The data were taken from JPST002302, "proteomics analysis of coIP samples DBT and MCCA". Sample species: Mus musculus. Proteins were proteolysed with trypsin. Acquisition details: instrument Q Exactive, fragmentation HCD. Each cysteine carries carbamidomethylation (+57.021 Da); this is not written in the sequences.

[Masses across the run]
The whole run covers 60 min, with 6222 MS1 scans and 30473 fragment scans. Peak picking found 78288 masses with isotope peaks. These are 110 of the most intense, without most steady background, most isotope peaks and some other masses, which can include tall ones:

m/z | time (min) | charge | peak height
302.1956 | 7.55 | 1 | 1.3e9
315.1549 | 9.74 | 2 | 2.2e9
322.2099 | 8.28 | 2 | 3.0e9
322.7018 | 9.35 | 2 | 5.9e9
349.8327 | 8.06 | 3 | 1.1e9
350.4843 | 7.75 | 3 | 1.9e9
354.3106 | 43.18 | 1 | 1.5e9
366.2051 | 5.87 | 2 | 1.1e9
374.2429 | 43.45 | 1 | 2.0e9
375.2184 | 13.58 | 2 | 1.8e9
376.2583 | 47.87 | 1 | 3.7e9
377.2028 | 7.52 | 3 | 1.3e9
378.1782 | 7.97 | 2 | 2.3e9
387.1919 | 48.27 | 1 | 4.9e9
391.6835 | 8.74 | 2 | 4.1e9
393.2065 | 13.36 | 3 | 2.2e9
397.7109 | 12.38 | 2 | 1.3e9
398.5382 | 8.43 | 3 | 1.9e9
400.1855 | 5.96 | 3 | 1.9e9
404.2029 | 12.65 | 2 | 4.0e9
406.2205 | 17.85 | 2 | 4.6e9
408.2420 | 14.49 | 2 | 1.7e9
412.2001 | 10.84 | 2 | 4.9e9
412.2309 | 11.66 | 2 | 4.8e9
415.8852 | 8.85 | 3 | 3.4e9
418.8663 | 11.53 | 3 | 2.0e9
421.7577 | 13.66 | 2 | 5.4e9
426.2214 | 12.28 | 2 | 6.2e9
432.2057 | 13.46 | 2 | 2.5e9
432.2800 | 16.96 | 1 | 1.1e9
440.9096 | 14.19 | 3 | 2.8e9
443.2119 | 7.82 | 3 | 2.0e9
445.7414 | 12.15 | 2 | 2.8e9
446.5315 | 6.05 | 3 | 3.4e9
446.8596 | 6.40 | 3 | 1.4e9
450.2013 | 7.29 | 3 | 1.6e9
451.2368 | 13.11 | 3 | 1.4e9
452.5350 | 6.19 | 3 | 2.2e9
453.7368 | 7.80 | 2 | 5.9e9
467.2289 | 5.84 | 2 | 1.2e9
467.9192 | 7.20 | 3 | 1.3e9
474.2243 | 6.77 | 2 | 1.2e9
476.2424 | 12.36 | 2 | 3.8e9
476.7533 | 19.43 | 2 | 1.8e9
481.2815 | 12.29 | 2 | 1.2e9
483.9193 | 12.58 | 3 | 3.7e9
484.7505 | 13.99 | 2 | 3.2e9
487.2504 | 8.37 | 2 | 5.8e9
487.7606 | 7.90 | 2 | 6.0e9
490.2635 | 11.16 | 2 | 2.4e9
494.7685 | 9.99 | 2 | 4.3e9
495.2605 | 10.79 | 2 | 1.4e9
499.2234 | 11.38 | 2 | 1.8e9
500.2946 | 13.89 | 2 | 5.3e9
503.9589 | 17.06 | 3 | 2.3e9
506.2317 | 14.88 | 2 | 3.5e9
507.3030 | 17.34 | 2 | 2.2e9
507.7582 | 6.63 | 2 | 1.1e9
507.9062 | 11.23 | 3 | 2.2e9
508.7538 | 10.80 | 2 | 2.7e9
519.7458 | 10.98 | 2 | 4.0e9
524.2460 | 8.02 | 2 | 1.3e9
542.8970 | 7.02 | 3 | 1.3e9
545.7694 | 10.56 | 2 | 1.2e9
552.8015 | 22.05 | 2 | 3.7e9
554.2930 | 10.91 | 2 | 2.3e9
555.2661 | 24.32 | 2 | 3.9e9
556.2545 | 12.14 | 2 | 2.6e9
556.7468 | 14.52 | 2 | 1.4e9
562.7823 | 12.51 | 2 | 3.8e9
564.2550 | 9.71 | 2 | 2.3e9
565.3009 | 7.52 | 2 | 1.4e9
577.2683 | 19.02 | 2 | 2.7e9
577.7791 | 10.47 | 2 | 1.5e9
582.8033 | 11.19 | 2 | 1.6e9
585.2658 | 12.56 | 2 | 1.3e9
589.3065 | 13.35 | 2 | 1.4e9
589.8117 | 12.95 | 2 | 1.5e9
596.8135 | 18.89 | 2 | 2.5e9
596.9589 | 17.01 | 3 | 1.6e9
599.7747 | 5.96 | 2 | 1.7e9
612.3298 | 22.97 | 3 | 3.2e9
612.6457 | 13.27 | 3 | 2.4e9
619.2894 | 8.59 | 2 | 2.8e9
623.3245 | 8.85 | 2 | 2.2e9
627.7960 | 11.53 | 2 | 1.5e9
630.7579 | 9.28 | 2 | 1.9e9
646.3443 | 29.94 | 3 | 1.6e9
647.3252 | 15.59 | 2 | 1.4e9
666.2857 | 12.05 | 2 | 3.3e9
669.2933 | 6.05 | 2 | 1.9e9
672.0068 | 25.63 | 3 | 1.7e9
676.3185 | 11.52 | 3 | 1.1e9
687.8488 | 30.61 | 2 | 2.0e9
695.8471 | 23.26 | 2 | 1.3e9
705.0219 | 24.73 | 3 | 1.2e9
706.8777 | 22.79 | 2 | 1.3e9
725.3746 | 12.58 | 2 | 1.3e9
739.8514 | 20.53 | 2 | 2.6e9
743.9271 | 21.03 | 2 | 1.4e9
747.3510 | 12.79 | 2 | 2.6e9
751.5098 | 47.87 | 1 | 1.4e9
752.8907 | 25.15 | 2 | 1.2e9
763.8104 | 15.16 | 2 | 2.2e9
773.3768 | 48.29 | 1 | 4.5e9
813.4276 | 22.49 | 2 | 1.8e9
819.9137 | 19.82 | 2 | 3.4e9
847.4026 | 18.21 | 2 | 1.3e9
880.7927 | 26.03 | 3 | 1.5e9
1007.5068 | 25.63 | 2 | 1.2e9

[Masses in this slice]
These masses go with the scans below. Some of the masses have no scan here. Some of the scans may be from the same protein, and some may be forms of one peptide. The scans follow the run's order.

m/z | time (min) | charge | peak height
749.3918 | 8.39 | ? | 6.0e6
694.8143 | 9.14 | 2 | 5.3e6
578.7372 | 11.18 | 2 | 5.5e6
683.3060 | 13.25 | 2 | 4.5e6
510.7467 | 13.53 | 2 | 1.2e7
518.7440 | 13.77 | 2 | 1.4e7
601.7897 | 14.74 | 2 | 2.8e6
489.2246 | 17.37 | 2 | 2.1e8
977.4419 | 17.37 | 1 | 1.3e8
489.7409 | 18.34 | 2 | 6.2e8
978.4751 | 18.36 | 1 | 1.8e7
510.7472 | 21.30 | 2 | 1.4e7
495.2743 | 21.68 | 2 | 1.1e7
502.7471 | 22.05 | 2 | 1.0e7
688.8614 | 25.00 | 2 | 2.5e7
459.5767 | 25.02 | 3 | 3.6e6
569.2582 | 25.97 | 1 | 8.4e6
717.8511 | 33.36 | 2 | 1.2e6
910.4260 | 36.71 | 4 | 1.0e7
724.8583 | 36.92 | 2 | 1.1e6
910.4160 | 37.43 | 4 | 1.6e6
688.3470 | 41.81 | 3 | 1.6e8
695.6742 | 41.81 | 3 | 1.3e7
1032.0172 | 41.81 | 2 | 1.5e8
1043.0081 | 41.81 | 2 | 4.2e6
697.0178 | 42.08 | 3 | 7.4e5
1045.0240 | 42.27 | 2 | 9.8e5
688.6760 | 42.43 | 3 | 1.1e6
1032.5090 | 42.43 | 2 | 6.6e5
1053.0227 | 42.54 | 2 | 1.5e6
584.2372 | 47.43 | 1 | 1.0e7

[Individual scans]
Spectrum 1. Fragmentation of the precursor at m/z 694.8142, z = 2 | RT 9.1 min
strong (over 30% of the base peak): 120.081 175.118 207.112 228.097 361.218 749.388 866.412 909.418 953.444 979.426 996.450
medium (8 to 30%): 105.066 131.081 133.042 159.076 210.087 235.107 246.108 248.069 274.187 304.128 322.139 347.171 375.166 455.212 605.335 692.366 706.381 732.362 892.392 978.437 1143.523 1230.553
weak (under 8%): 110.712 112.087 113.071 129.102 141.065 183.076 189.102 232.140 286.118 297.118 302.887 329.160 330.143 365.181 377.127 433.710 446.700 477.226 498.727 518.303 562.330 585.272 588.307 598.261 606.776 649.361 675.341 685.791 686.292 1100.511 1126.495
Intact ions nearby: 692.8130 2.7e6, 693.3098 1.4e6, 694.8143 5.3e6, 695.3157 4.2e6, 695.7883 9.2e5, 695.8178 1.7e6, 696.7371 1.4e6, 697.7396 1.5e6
Leading candidate: ASSFSCGSSR(+0.98)SVR
Reliability: fairly high
What each peak is:
y(1)+	175.118
y(2)+	274.187
y(3)+	361.218
y(4)+	518.303
y(5)+	605.335
y(6)+	692.366
y(7)+	749.388
y(8)+	909.418
y(8)++	455.212
y(9)+	996.450
y(9)++	498.727
y(10)+	1143.523
y(11)+	1230.553
b(2)+	159.076
b(3)+	246.108
y(5)-NH3+	588.307
y(6)-NH3+	675.341
y(7)-NH3+	732.362
y(8)-NH3+	892.392
y(8)-NH3++	446.700
y(9)-H2O+	978.437
y(9)-NH3+	979.426
y(10)-NH3+	1126.495
y(11)-H2O++	606.776
b(2)-H2O+	141.065
b(3)-H2O+	228.097
b(4)-H2O+	375.166
a(2)+	131.081
internal-SF-CO	207.112
internal-SF	235.107
internal-SC	248.069
internal-SSF-H2O	304.128
internal-SSF	322.139
immonium R-NH3	112.087
immonium F	120.081
immonium C(cam)	133.042

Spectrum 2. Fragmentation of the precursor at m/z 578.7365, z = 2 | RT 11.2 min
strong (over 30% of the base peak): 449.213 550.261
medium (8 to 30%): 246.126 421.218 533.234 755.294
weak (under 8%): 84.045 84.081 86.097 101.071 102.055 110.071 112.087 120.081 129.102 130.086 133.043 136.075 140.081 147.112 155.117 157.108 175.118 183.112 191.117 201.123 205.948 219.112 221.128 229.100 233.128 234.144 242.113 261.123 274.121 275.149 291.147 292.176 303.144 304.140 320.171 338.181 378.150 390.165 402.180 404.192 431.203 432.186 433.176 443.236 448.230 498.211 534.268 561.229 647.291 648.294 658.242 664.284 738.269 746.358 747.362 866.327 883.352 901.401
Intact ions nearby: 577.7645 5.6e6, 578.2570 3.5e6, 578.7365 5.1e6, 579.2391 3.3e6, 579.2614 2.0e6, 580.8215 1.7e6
Leading candidate: CLQPCCYR
Reliability: high
What each peak is:
y(1)+	175.118
y(2)+	338.181
y(3)+	498.211
y(4)+	658.242
y(5)+	755.294
y(5)++	378.150
y(6)+	883.352
b(2)+	274.121
b(3)+	402.180
y(1)-H2O+	157.108
y(2)-H2O+	320.171
y(5)-NH3+	738.269
y(6)-NH3+	866.327
a(1)+	133.043
a(2)+	246.126
immonium Q-NH3	84.045
immonium L/I	86.097
immonium Q	101.071
immonium R-NH3	112.087
immonium Y	136.075

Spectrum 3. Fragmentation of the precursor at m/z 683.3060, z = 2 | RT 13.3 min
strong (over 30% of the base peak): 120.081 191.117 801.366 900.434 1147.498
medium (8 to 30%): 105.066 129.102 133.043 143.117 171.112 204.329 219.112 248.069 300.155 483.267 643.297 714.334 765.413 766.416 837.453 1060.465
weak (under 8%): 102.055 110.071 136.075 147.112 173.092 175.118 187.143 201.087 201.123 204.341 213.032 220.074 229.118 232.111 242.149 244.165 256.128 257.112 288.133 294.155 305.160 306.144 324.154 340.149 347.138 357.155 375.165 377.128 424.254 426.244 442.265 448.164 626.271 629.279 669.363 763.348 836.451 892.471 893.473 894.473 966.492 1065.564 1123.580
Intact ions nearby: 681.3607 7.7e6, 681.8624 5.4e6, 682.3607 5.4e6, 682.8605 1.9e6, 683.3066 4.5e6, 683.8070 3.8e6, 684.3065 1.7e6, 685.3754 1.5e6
Leading candidate: AFSCVSACGPRPG
Reliability: high
What each peak is:
y(2)+	173.092
y(4)+	426.244
y(5)+	483.267
y(6)+	643.297
y(7)+	714.334
y(8)+	801.366
y(9)+	900.434
y(10)+	1060.465
y(11)+	1147.498
b(2)+	219.112
b(3)+	306.144
y(6)-NH3+	626.271
b(3)-H2O+	288.133
b(4)-H2O+	448.164
a(2)+	191.117
internal-SC-CO	220.074
internal-SC	248.069
internal-SCV	347.138
immonium F	120.081
immonium C(cam)	133.043

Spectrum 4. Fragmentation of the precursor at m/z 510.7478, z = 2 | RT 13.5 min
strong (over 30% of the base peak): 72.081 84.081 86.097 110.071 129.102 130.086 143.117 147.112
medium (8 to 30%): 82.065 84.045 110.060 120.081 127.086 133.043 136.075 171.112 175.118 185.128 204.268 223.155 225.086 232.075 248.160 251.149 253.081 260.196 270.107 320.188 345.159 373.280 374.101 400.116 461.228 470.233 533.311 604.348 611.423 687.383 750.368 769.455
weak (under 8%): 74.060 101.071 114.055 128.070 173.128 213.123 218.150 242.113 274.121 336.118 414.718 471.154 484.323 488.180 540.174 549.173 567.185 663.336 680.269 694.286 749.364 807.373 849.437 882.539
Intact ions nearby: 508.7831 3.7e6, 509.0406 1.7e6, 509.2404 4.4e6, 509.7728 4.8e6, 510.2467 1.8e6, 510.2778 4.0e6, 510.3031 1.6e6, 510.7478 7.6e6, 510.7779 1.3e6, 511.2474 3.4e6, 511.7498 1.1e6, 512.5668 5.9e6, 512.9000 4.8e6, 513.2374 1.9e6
Leading candidate: (+26.02)-QDM(+15.99)ACLLK
Reliability: medium
What each peak is:
y(1)+	147.112
y(2)+	260.196
y(3)+	373.280
y(4)+	533.311
y(5)+	604.348
b(2)+	270.107
b(4)+	488.180
y(1)-H2O+	129.102
y(1)-NH3+	130.086
y(6)-CH4SO+	687.383
b(2)-NH3+	253.081
b(3)-NH3+	400.116
b(4)-NH3+	471.154
a(1)+	127.086
a(2)+	242.113
internal-ACL	345.159
immonium Q-NH3	84.045
immonium K-NH3	84.081
immonium L/I	86.097
immonium Q	101.071
immonium C(cam)	133.043

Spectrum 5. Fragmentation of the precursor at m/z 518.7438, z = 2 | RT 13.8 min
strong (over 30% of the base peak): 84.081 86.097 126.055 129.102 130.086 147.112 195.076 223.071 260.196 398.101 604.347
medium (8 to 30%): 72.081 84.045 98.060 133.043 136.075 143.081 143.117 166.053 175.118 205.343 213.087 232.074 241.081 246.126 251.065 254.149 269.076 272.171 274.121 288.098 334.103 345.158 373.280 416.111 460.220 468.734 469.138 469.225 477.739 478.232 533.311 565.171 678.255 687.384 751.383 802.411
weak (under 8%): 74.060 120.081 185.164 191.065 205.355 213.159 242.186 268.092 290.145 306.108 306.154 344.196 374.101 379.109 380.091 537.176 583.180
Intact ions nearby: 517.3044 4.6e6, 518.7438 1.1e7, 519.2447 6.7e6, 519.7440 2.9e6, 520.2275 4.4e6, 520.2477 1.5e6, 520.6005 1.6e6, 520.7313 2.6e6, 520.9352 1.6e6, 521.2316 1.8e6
Leading candidate: (+42.01)-QDM(+15.99)ACLLK
Reliability: medium
What each peak is:
y(1)+	147.112
y(2)+	260.196
y(3)+	373.280
y(4)+	533.311
y(5)+	604.347
y(6)+	751.383
y(1)-H2O+	129.102
y(1)-NH3+	130.086
y(2)-H2O+	242.186
y(6)-CH4SO+	687.384
y(7)-CH4SO+	802.411
b(2)-H2O+	268.092
b(2)-NH3+	269.076
b(3)-NH3+	416.111
a(1)+	143.081
internal-ACL	345.158
internal-M(+15.99)AC	379.109
immonium Q-NH3	84.045
immonium K-NH3	84.081
immonium L/I	86.097
immonium C(cam)	133.043

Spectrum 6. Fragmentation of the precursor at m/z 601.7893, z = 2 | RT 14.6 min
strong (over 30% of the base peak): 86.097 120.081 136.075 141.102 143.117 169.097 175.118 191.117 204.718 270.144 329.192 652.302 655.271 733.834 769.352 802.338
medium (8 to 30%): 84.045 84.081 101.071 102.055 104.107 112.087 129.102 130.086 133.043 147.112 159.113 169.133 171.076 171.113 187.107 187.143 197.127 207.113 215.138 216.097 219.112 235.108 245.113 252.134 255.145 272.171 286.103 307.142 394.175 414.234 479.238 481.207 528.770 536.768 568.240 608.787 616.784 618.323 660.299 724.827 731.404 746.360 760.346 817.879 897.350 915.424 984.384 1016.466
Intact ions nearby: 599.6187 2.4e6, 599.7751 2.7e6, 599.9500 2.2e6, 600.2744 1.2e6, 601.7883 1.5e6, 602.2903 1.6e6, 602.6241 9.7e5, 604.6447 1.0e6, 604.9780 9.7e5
Leading candidate: VSTIFSSSSCK
Reliability: high
What each peak is:
y(1)+	147.112
y(2)+	307.142
y(3)+	394.175
y(4)+	481.207
y(5)+	568.240
y(6)+	655.271
y(7)+	802.338
y(8)+	915.424
y(9)+	1016.466
b(2)+	187.107
y(1)-H2O+	129.102
y(1)-NH3+	130.086
b(2)-H2O+	169.097
b(3)-H2O+	270.144
a(2)+	159.113
immonium K-NH3	84.081
immonium L/I	86.097
immonium F	120.081
immonium C(cam)	133.043

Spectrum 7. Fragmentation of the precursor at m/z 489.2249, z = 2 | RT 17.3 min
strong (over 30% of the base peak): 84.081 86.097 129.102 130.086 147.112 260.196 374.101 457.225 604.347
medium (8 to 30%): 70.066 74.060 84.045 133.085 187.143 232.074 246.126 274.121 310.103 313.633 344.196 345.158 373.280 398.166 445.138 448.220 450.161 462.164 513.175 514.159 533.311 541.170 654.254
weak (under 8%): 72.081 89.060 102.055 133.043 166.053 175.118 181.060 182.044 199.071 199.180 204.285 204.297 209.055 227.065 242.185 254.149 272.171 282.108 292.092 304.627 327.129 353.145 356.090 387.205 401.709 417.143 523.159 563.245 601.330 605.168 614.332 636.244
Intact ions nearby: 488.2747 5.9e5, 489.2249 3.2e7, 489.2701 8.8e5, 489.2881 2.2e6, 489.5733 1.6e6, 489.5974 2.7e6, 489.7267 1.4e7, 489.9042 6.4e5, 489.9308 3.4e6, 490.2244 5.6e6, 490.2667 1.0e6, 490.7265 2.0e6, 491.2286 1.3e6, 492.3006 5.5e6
Leading candidate: (-17.03)-QDM(+15.99)ACLLK
Reliability: high
What each peak is:
y(1)+	147.112
y(2)+	260.196
y(3)+	373.280
y(4)+	533.311
y(5)+	604.347
b(2)+	227.065
b(3)+	374.101
b(4)+	445.138
b(5)+	605.168
y(1)-H2O+	129.102
y(1)-NH3+	130.086
y(2)-H2O+	242.185
b(2)-H2O+	209.055
b(3)-CH4SO+	310.103
b(3)-H2O+	356.090
b(5)-CH4SO+	541.170
b(6)-CH4SO+	654.254
a(1)+	84.045
a(2)+	199.071
a(4)+	417.143
precursor-CH4SO++	457.225
internal-AC	232.074
internal-CL-CO	246.126
internal-CL	274.121
internal-ACL	345.158
internal-CLL	387.205
immonium K-NH3	84.081
immonium L/I	86.097
immonium C(cam)	133.043

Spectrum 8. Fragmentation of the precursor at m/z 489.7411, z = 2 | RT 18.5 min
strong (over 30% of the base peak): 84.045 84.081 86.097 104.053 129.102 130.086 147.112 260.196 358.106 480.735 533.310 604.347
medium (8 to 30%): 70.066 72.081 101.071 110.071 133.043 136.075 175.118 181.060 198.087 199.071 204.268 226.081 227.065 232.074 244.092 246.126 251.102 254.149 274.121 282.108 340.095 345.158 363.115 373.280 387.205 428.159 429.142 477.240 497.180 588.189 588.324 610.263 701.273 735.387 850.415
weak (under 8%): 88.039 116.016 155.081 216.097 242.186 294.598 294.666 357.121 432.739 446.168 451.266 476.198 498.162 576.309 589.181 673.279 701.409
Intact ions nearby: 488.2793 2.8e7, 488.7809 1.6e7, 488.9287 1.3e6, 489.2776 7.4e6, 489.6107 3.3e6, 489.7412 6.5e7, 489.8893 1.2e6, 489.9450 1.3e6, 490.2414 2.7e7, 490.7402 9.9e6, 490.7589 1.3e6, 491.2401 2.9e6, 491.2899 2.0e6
Compared with scan 7, the neutral mass is about 1.03 Da heavier. Shared peaks include that scan's y(1)+, y(2)+, y(3)+, y(4)+ and y(5)+. Moved by the same mass: scan 7's b(4)+ to 446.168.
Leading candidate: QDMACLLK
Reliability: high
What each peak is:
y(1)+	147.112
y(2)+	260.196
y(3)+	373.280
y(4)+	533.310
y(5)+	604.347
y(6)+	735.387
y(7)+	850.415
b(2)+	244.092
b(4)+	446.168
y(1)-H2O+	129.102
y(1)-NH3+	130.086
y(2)-H2O+	242.186
b(2)-H2O+	226.081
b(2)-NH3+	227.065
b(3)-H2O+	357.121
b(3)-NH3+	358.106
b(4)-H2O+	428.159
b(4)-NH3+	429.142
b(5)-H2O+	588.189
b(6)-H2O+	701.273
a(1)+	101.071
a(2)+	216.097
precursor-H2O++	480.735
internal-AC	232.074
internal-CL-CO	246.126
internal-CL	274.121
internal-ACL	345.158
internal-MAC	363.115
internal-CLL	387.205
internal-MACL	476.198
immonium Q-NH3	84.045
immonium K-NH3	84.081
immonium L/I	86.097
immonium D	88.039
immonium M	104.053
immonium C(cam)	133.043

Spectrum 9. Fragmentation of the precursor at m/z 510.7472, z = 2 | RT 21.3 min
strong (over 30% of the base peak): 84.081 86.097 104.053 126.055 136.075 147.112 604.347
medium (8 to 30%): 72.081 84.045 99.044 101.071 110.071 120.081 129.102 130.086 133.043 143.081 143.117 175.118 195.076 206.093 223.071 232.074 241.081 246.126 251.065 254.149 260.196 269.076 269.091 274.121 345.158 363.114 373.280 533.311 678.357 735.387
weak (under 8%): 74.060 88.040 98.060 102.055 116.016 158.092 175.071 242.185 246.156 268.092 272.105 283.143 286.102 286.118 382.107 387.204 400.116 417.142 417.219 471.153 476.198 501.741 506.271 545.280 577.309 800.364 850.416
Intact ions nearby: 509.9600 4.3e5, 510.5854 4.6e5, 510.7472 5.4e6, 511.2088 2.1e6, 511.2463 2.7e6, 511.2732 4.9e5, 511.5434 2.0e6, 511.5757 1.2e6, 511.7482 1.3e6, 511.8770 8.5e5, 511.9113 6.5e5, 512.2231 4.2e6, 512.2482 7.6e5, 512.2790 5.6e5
Against scan 8, the neutral mass is about 42.01 Da heavier. The peaks in common include that scan's y(1)+, y(2)+, y(3)+, y(4)+, y(5)+, y(6)+ and y(7)+. Shifted by that mass: scan 8's b(2)+ to 286.102.
Leading candidate: (+42.01)-QDMACLLK
Reliability: medium
What each peak is:
y(1)+	147.112
y(2)+	260.196
y(3)+	373.280
y(4)+	533.311
y(5)+	604.347
y(6)+	735.387
y(7)+	850.416
b(2)+	286.102
b(3)+	417.142
y(1)-H2O+	129.102
y(1)-NH3+	130.086
y(2)-H2O+	242.185
b(2)-H2O+	268.092
b(2)-NH3+	269.076
b(3)-NH3+	400.116
b(4)-NH3+	471.153
a(1)+	143.081
precursor-H2O++	501.741
internal-AC	232.074
internal-CL-CO	246.126
internal-CL	274.121
internal-ACL	345.158
internal-MAC	363.114
internal-CLL	387.204
internal-MACL	476.198
immonium Q-NH3	84.045
immonium K-NH3	84.081
immonium L/I	86.097
immonium D	88.040
immonium Q	101.071
immonium M	104.053
immonium C(cam)	133.043

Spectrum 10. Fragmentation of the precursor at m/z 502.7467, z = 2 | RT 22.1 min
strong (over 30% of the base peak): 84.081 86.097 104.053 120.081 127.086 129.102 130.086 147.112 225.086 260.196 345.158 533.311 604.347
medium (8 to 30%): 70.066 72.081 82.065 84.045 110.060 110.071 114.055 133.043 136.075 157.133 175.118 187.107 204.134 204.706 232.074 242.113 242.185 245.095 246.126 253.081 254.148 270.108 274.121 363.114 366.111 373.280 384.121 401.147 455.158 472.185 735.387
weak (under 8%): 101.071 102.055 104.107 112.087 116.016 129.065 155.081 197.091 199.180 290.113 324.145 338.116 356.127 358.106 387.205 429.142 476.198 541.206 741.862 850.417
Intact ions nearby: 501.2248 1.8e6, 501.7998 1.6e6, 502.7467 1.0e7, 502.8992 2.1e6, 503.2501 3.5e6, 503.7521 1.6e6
Against scan 8, this peptide measures about 26.01 Da heavier. Shared peaks include scan 8's y(1)+, y(2)+, y(3)+, y(4)+, y(5)+, y(6)+ and y(7)+. Shifted by that mass: that scan's b(2)+ to 270.108, b(4)+ to 472.185.
Leading candidate: (+26.02)-QDMACLLK
Reliability: fairly high
What each peak is:
y(1)+	147.112
y(2)+	260.196
y(3)+	373.280
y(4)+	533.311
y(5)+	604.347
y(6)+	735.387
y(7)+	850.417
b(1)+	155.081
b(2)+	270.108
b(3)+	401.147
b(4)+	472.185
y(1)-H2O+	129.102
y(1)-NH3+	130.086
y(2)-H2O+	242.185
b(2)-NH3+	253.081
b(3)-NH3+	384.121
b(4)-NH3+	455.158
a(1)+	127.086
a(2)+	242.113
internal-AC	232.074
internal-CL-CO	246.126
internal-CL	274.121
internal-ACL	345.158
internal-MAC	363.114
internal-CLL	387.205
internal-MACL	476.198
immonium Q-NH3	84.045
immonium K-NH3	84.081
immonium L/I	86.097
immonium Q	101.071
immonium M	104.053
immonium C(cam)	133.043

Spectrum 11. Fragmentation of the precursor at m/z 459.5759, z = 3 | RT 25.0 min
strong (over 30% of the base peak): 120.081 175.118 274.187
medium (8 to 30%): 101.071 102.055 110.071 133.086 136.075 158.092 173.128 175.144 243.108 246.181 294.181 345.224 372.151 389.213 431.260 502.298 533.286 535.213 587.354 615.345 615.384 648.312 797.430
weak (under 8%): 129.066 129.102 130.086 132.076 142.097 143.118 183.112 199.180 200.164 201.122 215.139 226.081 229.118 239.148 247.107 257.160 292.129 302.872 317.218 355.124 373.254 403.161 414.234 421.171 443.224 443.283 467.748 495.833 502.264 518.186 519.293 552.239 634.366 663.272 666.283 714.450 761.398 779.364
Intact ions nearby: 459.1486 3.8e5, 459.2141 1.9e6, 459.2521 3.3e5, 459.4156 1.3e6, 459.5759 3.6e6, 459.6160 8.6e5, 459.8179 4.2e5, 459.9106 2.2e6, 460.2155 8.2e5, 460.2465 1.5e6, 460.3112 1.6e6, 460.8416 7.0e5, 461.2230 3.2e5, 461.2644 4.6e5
Leading candidate: NQEYQVLLDVR
Reliability: high
What each peak is:
y(1)+	175.118
y(2)+	274.187
y(3)+	389.213
y(4)+	502.298
y(5)+	615.384
y(6)+	714.450
b(2)+	243.108
b(3)+	372.151
b(4)+	535.213
b(5)+	663.272
y(1)-NH3+	158.092
y(2)-NH3+	257.160
b(2)-NH3+	226.081
b(3)-NH3+	355.124
b(4)-NH3+	518.186
internal-LD-CO	201.122
internal-LD	229.118
internal-YQ	292.129
internal-QEY-H2O	403.161
internal-QEY	421.171
immonium Q	101.071
immonium E	102.055
immonium Y	136.075

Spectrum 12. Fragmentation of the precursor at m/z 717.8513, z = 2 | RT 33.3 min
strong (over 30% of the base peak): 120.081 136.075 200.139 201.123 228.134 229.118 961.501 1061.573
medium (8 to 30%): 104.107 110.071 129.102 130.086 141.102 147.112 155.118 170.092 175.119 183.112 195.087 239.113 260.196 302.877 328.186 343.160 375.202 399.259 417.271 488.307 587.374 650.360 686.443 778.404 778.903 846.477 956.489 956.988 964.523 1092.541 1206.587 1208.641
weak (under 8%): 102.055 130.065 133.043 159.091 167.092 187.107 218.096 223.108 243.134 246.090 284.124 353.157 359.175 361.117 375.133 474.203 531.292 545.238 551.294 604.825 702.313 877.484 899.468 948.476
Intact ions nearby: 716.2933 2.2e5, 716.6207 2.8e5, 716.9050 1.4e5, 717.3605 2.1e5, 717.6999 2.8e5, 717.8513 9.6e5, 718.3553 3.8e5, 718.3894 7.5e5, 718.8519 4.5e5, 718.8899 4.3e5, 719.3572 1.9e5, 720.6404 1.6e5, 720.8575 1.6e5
Leading candidate: DLNMDCIIAEIK
Reliability: high
What each peak is:
y(1)+	147.112
y(2)+	260.196
y(6)+	686.443
y(7)+	846.477
y(8)+	961.501
y(9)+	1092.541
y(10)+	1206.587
b(2)+	229.118
b(3)+	343.160
b(4)+	474.203
y(1)-H2O+	129.102
y(1)-NH3+	130.086
a(2)+	201.123
internal-LNM	359.175
internal-NMD	361.117
immonium E	102.055
immonium C(cam)	133.043
Probable co-eluting peptide: NIFPSNLVSAAFR (2+, m/z 718.39): y(1)+ 175.119, b(2)+ 228.134, b(3)+ 375.202, y(5)+ 551.294, y(6)+ 650.360, y(8)+ 877.484, y(9)+ 964.523, y(10)+ 1061.573, y(11)+ 1208.641

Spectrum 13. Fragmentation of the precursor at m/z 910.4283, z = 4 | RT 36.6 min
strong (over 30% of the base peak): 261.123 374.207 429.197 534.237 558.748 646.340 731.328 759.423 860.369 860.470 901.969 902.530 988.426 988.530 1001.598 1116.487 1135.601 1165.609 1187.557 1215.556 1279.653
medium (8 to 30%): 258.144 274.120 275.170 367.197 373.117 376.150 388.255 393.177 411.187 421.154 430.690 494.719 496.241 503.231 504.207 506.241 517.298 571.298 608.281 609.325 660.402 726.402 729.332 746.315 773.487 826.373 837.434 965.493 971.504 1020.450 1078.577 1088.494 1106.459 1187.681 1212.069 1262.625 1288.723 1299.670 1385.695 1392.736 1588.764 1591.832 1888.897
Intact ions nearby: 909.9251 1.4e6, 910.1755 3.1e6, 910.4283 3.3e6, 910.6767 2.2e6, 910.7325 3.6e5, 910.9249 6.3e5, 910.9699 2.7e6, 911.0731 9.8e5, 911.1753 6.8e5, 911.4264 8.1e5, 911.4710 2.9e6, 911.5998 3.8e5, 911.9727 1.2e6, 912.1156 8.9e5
Leading candidate: IRDWCEQQVPYLCPDYQSYFQTIEELQK with an M+2 precursor
Reliability: high
What each peak is:
y(2)+	275.170
y(3)+	388.255
y(4)+	517.298
y(5)+	646.340
y(6)+	759.423
y(7)+	860.470
y(8)+	988.530
y(9)+	1135.601
y(11)+	1385.695
y(15)+	1888.897
b(4)+	571.298
b(5)+	731.328
b(6)+	860.369
b(6)++	430.690
b(7)+	988.426
b(7)++	494.719
b(8)+	1116.487
b(8)++	558.748
b(9)+	1215.556
b(9)++	608.281
b(12)+	1588.764
y(2)-NH3+	258.144
y(8)-NH3+	971.504
b(11)-H2O++	729.332
a(8)+	1088.494
a(9)+	1187.557
internal-PY	261.123
internal-LC	274.120
internal-CPD	373.117
internal-PYL	374.207
internal-PDY	376.150
internal-PDYQ	504.207
internal-PYLC	534.237
internal-PYLCPD	746.315

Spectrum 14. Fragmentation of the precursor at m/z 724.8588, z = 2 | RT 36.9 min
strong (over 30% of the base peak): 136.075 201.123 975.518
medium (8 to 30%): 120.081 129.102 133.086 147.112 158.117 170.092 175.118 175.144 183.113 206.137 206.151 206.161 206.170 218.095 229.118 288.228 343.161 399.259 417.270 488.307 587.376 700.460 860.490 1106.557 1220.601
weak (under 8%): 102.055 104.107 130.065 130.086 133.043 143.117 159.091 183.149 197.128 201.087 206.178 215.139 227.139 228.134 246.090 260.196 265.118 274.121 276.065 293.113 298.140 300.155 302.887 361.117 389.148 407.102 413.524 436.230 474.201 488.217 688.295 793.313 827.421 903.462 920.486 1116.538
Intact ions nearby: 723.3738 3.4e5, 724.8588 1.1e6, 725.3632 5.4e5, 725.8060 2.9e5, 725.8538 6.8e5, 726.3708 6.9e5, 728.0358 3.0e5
Against scan 12, the neutral mass is about 14.01 Da heavier. Shared peaks include that scan's b(2)+, b(3)+, b(4)+, y(1)+ and y(2)+. Moved by the same mass: scan 12's y(6)+ to 700.460, y(7)+ to 860.490, y(8)+ to 975.518, y(9)+ to 1106.557, y(10)+ to 1220.601.
Leading candidate: DLNMDCIIAE(+14.02)IK
Reliability: fairly high
What each peak is:
y(1)+	147.112
y(2)+	260.196
y(5)+	587.376
y(6)+	700.460
y(7)+	860.490
y(8)+	975.518
y(9)+	1106.557
y(10)+	1220.601
b(2)+	229.118
b(3)+	343.161
b(4)+	474.201
y(1)-H2O+	129.102
y(1)-NH3+	130.086
a(2)+	201.123
internal-NMD	361.117
internal-DCI	389.148
internal-MDC	407.102
immonium C(cam)	133.043

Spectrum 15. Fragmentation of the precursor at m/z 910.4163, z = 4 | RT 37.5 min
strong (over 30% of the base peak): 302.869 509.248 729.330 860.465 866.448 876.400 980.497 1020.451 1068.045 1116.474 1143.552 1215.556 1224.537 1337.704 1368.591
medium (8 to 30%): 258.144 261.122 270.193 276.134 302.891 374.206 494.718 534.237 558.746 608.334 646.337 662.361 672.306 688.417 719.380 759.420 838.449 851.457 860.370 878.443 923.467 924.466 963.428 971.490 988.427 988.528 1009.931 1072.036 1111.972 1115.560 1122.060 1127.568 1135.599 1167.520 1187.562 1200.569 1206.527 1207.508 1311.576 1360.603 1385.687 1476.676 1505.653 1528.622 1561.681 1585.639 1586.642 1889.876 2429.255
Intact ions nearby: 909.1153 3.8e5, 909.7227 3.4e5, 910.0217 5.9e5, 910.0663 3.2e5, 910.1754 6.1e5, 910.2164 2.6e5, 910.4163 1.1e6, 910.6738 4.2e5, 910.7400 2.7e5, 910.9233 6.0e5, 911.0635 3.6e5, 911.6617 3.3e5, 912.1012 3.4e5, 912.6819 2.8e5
Leading candidate: IRDWCEQQVPYLCPDYQ(+0.98)SYFQTIEELQK with an M+1 precursor
Reliability: medium
Next best: IRDWCEQQVPYLCPDYQSYFQTIEELQK with an M+2 precursor - very low
What each peak is (top candidate):
y(5)+	646.337
y(6)+	759.420
y(7)+	860.465
y(8)+	988.528
y(9)+	1135.599
y(11)+	1385.687
y(15)+	1889.876
b(2)+	270.193
b(6)+	860.370
b(7)+	988.427
b(7)++	494.718
b(8)+	1116.474
b(8)++	558.746
b(9)+	1215.556
y(2)-NH3+	258.144
y(8)-NH3+	971.490
b(11)-H2O++	729.330
a(9)+	1187.562
internal-PYL	374.206
internal-PYLC	534.237

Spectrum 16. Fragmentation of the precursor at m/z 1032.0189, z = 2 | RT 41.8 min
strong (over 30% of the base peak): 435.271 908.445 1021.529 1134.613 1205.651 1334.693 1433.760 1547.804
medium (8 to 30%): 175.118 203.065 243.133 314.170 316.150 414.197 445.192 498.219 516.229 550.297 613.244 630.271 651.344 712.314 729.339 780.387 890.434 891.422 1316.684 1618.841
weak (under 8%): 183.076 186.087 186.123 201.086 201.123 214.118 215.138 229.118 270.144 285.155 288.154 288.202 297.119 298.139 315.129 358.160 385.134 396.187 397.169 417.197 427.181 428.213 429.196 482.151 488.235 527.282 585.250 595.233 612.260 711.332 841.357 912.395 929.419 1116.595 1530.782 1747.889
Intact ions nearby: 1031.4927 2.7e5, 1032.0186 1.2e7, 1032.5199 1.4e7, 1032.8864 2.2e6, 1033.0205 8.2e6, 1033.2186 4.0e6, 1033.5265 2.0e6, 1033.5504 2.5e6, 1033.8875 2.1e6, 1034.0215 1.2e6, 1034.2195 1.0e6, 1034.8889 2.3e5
Leading candidate: SDLEANVEALIQETDFLR
Reliability: high
What each peak is:
y(1)+	175.118
y(2)+	288.202
y(3)+	435.271
y(4)+	550.297
y(5)+	651.344
y(6)+	780.387
y(7)+	908.445
y(8)+	1021.529
y(9)+	1134.613
y(10)+	1205.651
y(11)+	1334.693
y(12)+	1433.760
y(13)+	1547.804
y(14)+	1618.841
y(15)+	1747.889
b(2)+	203.065
b(3)+	316.150
b(4)+	445.192
b(5)+	516.229
b(6)+	630.271
b(7)+	729.339
b(9)+	929.419
y(7)-H2O+	890.434
y(7)-NH3+	891.422
y(9)-H2O+	1116.595
y(11)-H2O+	1316.684
y(13)-NH3+	1530.782
b(3)-H2O+	298.139
b(4)-H2O+	427.181
b(5)-H2O+	498.219
b(6)-H2O+	612.260
b(6)-NH3+	613.244
b(7)-H2O+	711.332
b(7)-NH3+	712.314
b(8)-NH3+	841.357
b(9)-NH3+	912.395
a(3)+	288.154
a(4)+	417.197
a(5)+	488.235
internal-EA-H2O	183.076
internal-AN	186.087
internal-NV-CO	186.123
internal-EA	201.086
internal-DL-CO	201.123
internal-NV	214.118
internal-LE-CO	215.138
internal-DL	229.118
internal-LE	243.133
internal-ANV	285.155
internal-EAN-H2O	297.119
internal-LEA	314.170
internal-EAN	315.129
internal-DLE	358.160
internal-EANV	414.197
internal-LEAN	428.213
internal-DLEA	429.196

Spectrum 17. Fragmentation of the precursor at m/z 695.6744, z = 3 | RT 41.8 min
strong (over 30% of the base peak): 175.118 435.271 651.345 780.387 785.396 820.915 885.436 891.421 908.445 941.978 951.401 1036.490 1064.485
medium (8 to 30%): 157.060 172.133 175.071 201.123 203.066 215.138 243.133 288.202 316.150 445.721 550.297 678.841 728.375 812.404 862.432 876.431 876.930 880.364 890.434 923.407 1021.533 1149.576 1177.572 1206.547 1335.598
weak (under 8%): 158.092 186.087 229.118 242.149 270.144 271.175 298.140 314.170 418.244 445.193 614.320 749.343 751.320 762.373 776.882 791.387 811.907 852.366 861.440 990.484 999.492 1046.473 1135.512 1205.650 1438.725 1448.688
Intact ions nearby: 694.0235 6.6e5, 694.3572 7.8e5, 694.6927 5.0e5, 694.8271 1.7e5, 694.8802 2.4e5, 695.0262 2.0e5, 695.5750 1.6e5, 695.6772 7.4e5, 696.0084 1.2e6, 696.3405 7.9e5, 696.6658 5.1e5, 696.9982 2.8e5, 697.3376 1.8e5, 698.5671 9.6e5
Relative to scan 16, the neutral mass is about 21.98 Da heavier. Shared peaks include scan 16's y(2)+, y(3)+, y(4)+, y(5)+, y(6)+, y(7)+, y(8)+ and y(10)+. Moved by the same mass: that scan's b(9)+ to 951.401.
Leading candidate: SDLEANVEALIQETDFLR and a sodium ion in place of a proton (+21.982 Da), position not fixed by the fragments
Reliability: fairly high
What each peak is:
y(1)+	175.118
y(2)+	288.202
y(3)+	435.271
y(4)+	550.297
y(5)+	651.345
y(6)+	780.387
y(7)+	908.445
y(8)+	1021.533
y(10)+	1205.650
y(11)++	678.841
y(12)++	728.375
y(13)++	785.396
y(14)++	820.915
y(15)++	885.436
y(16)++	941.978
y(17)++	999.492
b(2)+	203.066
b(3)+	316.150
b(4)+	445.193
b(8)+	880.364
b(9)+	951.401
b(10)+	1064.485
b(11)+	1177.572
y(1)-NH3+	158.092
y(2)-NH3+	271.175
y(3)-NH3+	418.244
y(6)-H2O+	762.373
y(7)-H2O+	890.434
y(7)-NH3+	891.421
y(7)-H2O++	445.721
y(12)-NH3+	1438.725
y(13)-NH3++	776.882
y(14)-H2O++	811.907
y(14)-NH3++	812.404
y(15)-H2O++	876.431
y(15)-NH3++	876.930
y(17)-H2O++	990.484
b(3)-H2O+	298.140
b(10)-H2O+	1046.473
a(2)+	175.071
a(8)+	852.366
a(9)+	923.407
a(10)+	1036.490
a(11)+	1149.576
internal-AN	186.087
internal-DL-CO	201.123
internal-LE-CO	215.138
internal-DL	229.118
internal-IQ	242.149
internal-LE	243.133
internal-LEA	314.170

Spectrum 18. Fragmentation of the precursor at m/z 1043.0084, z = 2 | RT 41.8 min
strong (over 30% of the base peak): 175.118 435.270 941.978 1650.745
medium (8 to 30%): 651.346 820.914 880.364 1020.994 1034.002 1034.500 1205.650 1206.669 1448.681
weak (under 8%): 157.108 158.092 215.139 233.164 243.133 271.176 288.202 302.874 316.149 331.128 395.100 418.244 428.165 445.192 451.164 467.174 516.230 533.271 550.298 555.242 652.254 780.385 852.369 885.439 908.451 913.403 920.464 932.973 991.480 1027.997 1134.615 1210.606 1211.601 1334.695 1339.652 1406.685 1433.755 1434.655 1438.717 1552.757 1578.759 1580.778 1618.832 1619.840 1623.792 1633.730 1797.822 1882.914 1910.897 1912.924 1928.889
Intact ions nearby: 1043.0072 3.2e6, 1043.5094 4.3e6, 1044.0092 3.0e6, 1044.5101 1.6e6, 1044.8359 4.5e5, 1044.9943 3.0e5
Same neutral mass as scan 17, in a different charge state and at about the same time. A modification may sit on another residue here, which would move the fragments between the two sites. Shared peaks include that scan's y(3)+, y(4)+, y(5)+, y(6)+, y(7)+, y(10)+, y(15)++ and y(16)++.
Leading candidate: SDLEANVEALIQETDFLR with a sodium ion in place of a proton (+21.982 Da); the site is not settled
Reliability: fairly high
What each peak is:
y(1)+	175.118
y(2)+	288.202
y(3)+	435.270
y(4)+	550.298
y(5)+	651.346
y(6)+	780.385
y(7)+	908.451
y(9)+	1134.615
y(10)+	1205.650
y(11)+	1334.695
y(12)+	1433.755
y(14)+	1618.832
y(15)++	885.439
y(16)++	941.978
b(3)+	316.149
b(4)+	467.174
b(6)+	652.254
b(8)+	880.364
b(13)+	1434.655
b(15)+	1650.745
b(16)+	1797.822
b(17)+	1910.897
y(1)-H2O+	157.108
y(1)-NH3+	158.092
y(2)-NH3+	271.176
y(3)-NH3+	418.244
y(4)-NH3+	533.271
y(16)-H2O++	932.973
b(15)-NH3+	1633.730
a(8)+	852.369
precursor-H2O++	1034.002
precursor-NH3++	1034.500
y(14)+ isotope	1619.840

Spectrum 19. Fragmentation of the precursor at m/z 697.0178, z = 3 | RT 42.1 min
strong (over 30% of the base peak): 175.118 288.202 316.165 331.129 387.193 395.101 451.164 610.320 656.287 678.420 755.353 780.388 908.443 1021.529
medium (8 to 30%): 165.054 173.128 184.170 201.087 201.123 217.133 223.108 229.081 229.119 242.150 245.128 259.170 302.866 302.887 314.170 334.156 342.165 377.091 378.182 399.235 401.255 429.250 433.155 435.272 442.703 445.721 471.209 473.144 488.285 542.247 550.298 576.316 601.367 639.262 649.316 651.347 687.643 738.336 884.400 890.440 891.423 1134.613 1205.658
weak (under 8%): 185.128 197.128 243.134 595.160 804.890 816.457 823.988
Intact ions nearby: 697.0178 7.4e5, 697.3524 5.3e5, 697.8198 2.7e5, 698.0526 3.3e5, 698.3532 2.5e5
Against scan 16, the neutral mass is about 26.01 Da heavier. The peaks in common include scan 16's y(3)+, y(4)+, y(5)+, y(6)+, y(7)+, y(8)+, y(9)+ and y(10)+. Moved by the same mass: scan 16's b(3)+ to 342.165, b(4)+ to 471.209, b(5)+ to 542.247, b(6)+ to 656.287, b(7)+ to 755.353.
Leading candidate: (+26.02)-SDLEANVEALIQETDFLR
Reliability: medium
What each peak is:
y(1)+	175.118
y(2)+	288.202
y(3)+	435.272
y(4)+	550.298
y(5)+	651.347
y(6)+	780.388
y(7)+	908.443
y(8)+	1021.529
y(9)+	1134.613
y(10)+	1205.658
b(2)+	229.081
b(3)+	342.165
b(4)+	471.209
b(5)+	542.247
b(6)+	656.287
b(7)+	755.353
b(8)+	884.400
y(7)-H2O+	890.440
y(7)-NH3+	891.423
y(7)-H2O++	445.721
b(6)-NH3+	639.262
b(7)-NH3+	738.336
a(2)+	201.087
a(3)+	314.170
internal-AL	185.128
internal-DL-CO	201.123
internal-DL	229.119
internal-IQ	242.150
internal-LE	243.134

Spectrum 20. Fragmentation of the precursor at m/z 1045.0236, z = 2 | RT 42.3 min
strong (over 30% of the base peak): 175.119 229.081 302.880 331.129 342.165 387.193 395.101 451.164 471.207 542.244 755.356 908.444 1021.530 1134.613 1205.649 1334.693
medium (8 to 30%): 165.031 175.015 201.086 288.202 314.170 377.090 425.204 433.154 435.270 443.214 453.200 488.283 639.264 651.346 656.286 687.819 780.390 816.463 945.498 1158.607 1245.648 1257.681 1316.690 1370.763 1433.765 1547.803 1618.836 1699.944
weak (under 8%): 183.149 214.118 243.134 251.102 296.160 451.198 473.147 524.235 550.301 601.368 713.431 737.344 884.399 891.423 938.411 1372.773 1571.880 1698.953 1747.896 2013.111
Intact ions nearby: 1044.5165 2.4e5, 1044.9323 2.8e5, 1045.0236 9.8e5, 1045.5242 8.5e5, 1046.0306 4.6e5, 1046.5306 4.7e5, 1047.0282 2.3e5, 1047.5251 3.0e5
Against scan 16, the neutral mass is about 26.01 Da heavier. Shared peaks include that scan's y(8)+, y(9)+, y(10)+, y(11)+, y(12)+, y(13)+, y(14)+ and y(15)+. Shifted by that mass: that scan's b(2)+ to 229.081, b(3)+ to 342.165, b(4)+ to 471.207, b(5)+ to 542.244, b(6)+ to 656.286.
Leading candidate: (+26.02)-SDLEANVEALIQETDFLR
Reliability: medium
What each peak is:
y(1)+	175.119
y(2)+	288.202
y(3)+	435.270
y(4)+	550.301
y(5)+	651.346
y(6)+	780.390
y(7)+	908.444
y(8)+	1021.530
y(9)+	1134.613
y(10)+	1205.649
y(11)+	1334.693
y(12)+	1433.765
y(13)+	1547.803
y(14)+	1618.836
y(15)+	1747.896
b(2)+	229.081
b(3)+	342.165
b(4)+	471.207
b(5)+	542.244
b(6)+	656.286
b(7)+	755.356
b(8)+	884.399
y(7)-NH3+	891.423
y(11)-H2O+	1316.690
b(4)-H2O+	453.200
b(5)-H2O+	524.235
b(6)-NH3+	639.264
b(7)-H2O+	737.344
b(9)-NH3+	938.411
a(2)+	201.086
a(3)+	314.170
a(4)+	443.214
internal-NV	214.118
internal-LE	243.134

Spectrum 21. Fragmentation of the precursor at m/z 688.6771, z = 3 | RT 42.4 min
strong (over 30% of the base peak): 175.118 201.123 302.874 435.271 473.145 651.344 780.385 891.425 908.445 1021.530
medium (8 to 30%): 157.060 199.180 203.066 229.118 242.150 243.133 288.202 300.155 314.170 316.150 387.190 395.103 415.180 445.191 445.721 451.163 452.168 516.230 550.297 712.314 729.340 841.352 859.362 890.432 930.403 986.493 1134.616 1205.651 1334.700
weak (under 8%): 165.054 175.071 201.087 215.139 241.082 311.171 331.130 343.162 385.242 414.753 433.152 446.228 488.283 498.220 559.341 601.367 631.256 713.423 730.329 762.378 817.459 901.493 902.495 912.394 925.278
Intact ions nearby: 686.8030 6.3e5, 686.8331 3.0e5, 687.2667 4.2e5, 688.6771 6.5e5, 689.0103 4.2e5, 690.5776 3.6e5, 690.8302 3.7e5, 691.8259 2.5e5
Relative to scan 16, the neutral mass is about 0.99 Da heavier. The peaks in common include that scan's y(4)+, y(5)+, y(6)+, y(7)+, y(8)+, y(9)+, y(10)+ and y(11)+. Shifted by that mass: that scan's b(6)+ to 631.256, b(7)+ to 730.329, b(9)+ to 930.403.
Leading candidate: SDLEAN(+0.98)VEALIQETDFLR
Reliability: high
What each peak is:
y(1)+	175.118
y(2)+	288.202
y(3)+	435.271
y(4)+	550.297
y(5)+	651.344
y(6)+	780.385
y(7)+	908.445
y(8)+	1021.530
y(9)+	1134.616
y(10)+	1205.651
y(11)+	1334.700
b(2)+	203.066
b(3)+	316.150
b(4)+	445.191
b(5)+	516.230
b(6)+	631.256
b(7)+	730.329
b(8)+	859.362
b(9)+	930.403
y(6)-H2O+	762.378
y(7)-H2O+	890.432
y(7)-NH3+	891.425
y(7)-H2O++	445.721
b(5)-H2O+	498.220
b(7)-H2O+	712.314
b(8)-H2O+	841.352
b(9)-H2O+	912.394
a(2)+	175.071
internal-EA	201.087
internal-DL-CO	201.123
internal-LE-CO	215.139
internal-DL	229.118
internal-IQ	242.150
internal-LE	243.133
internal-VEA	300.155
internal-LEA	314.170
internal-EAN(+0.98)V	415.180

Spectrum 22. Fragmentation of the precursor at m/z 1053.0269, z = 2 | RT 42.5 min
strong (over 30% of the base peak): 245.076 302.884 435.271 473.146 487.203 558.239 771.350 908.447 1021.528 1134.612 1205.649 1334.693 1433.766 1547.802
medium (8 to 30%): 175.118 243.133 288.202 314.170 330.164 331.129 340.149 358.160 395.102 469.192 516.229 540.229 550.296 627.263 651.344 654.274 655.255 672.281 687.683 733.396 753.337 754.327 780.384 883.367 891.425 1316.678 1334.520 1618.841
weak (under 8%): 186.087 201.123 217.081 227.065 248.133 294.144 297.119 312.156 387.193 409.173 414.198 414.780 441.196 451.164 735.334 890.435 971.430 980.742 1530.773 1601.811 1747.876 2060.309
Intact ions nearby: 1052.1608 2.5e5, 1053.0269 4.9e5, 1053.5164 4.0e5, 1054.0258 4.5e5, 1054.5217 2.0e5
Leading candidate: (+42.01)-SDLEANVEALIQETDFLR
Reliability: very low
What each peak is:
y(1)+	175.118
y(2)+	288.202
y(3)+	435.271
y(4)+	550.296
y(5)+	651.344
y(6)+	780.384
y(7)+	908.447
y(8)+	1021.528
y(9)+	1134.612
y(10)+	1205.649
y(11)+	1334.693
y(12)+	1433.766
y(13)+	1547.802
y(14)+	1618.841
y(15)+	1747.876
b(2)+	245.076
b(3)+	358.160
b(4)+	487.203
b(5)+	558.239
b(6)+	672.281
b(7)+	771.350
b(9)+	971.430
y(7)-H2O+	890.435
y(7)-NH3+	891.425
y(11)-H2O+	1316.678
y(13)-NH3+	1530.773
y(14)-NH3+	1601.811
b(2)-H2O+	227.065
b(3)-H2O+	340.149
b(4)-H2O+	469.192
b(5)-H2O+	540.229
b(6)-H2O+	654.274
b(6)-NH3+	655.255
b(7)-H2O+	753.337
b(7)-NH3+	754.327
b(8)-NH3+	883.367
a(2)+	217.081
a(3)+	330.164
internal-AN	186.087
internal-LE	243.133
internal-LEA	314.170
internal-EANV	414.198

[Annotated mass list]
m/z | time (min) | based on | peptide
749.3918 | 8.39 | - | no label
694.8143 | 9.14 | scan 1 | ASSFSCGSSR(+0.98)SVR
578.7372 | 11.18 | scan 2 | CLQPCCYR
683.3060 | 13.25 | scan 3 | AFSCVSACGPRPG
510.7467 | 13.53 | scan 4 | (+26.02)-QDM(+15.99)ACLLK (uncertain)
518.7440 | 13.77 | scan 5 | (+42.01)-QDM(+15.99)ACLLK (uncertain)
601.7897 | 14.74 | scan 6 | VSTIFSSSSCK
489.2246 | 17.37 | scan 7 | (-17.03)-QDM(+15.99)ACLLK
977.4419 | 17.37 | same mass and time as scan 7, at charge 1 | (-17.03)-QDM(+15.99)ACLLK
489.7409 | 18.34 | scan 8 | QDMACLLK
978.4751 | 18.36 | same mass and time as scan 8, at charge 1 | QDMACLLK
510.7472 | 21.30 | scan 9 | (+42.01)-QDMACLLK (uncertain)
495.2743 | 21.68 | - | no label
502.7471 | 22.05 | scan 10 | (+26.02)-QDMACLLK
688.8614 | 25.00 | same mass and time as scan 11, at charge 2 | NQEYQVLLDVR
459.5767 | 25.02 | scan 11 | NQEYQVLLDVR
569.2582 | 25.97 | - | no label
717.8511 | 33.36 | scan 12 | DLNMDCIIAEIK
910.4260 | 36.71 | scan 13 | IRDWCEQQVPYLCPDYQSYFQTIEELQK with an M+2 precursor
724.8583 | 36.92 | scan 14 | DLNMDCIIAE(+14.02)IK
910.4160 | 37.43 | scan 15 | IRDWCEQQVPYLCPDYQ(+0.98)SYFQTIEELQK with an M+1 precursor (uncertain)
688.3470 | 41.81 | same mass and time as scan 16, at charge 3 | SDLEANVEALIQETDFLR
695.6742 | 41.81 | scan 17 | SDLEANVEALIQETDFLR with a sodium ion in place of a proton (+21.982 Da); the site is not settled
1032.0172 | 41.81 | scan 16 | SDLEANVEALIQETDFLR
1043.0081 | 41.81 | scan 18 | SDLEANVEALIQETDFLR with a sodium ion in place of a proton (+21.982 Da) (unlocalised)
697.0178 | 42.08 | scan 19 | (+26.02)-SDLEANVEALIQETDFLR (uncertain)
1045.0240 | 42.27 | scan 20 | (+26.02)-SDLEANVEALIQETDFLR (uncertain)
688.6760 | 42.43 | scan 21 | SDLEAN(+0.98)VEALIQETDFLR
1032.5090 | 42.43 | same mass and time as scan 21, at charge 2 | SDLEAN(+0.98)VEALIQETDFLR
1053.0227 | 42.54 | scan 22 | (+42.01)-SDLEANVEALIQETDFLR (only a guess)
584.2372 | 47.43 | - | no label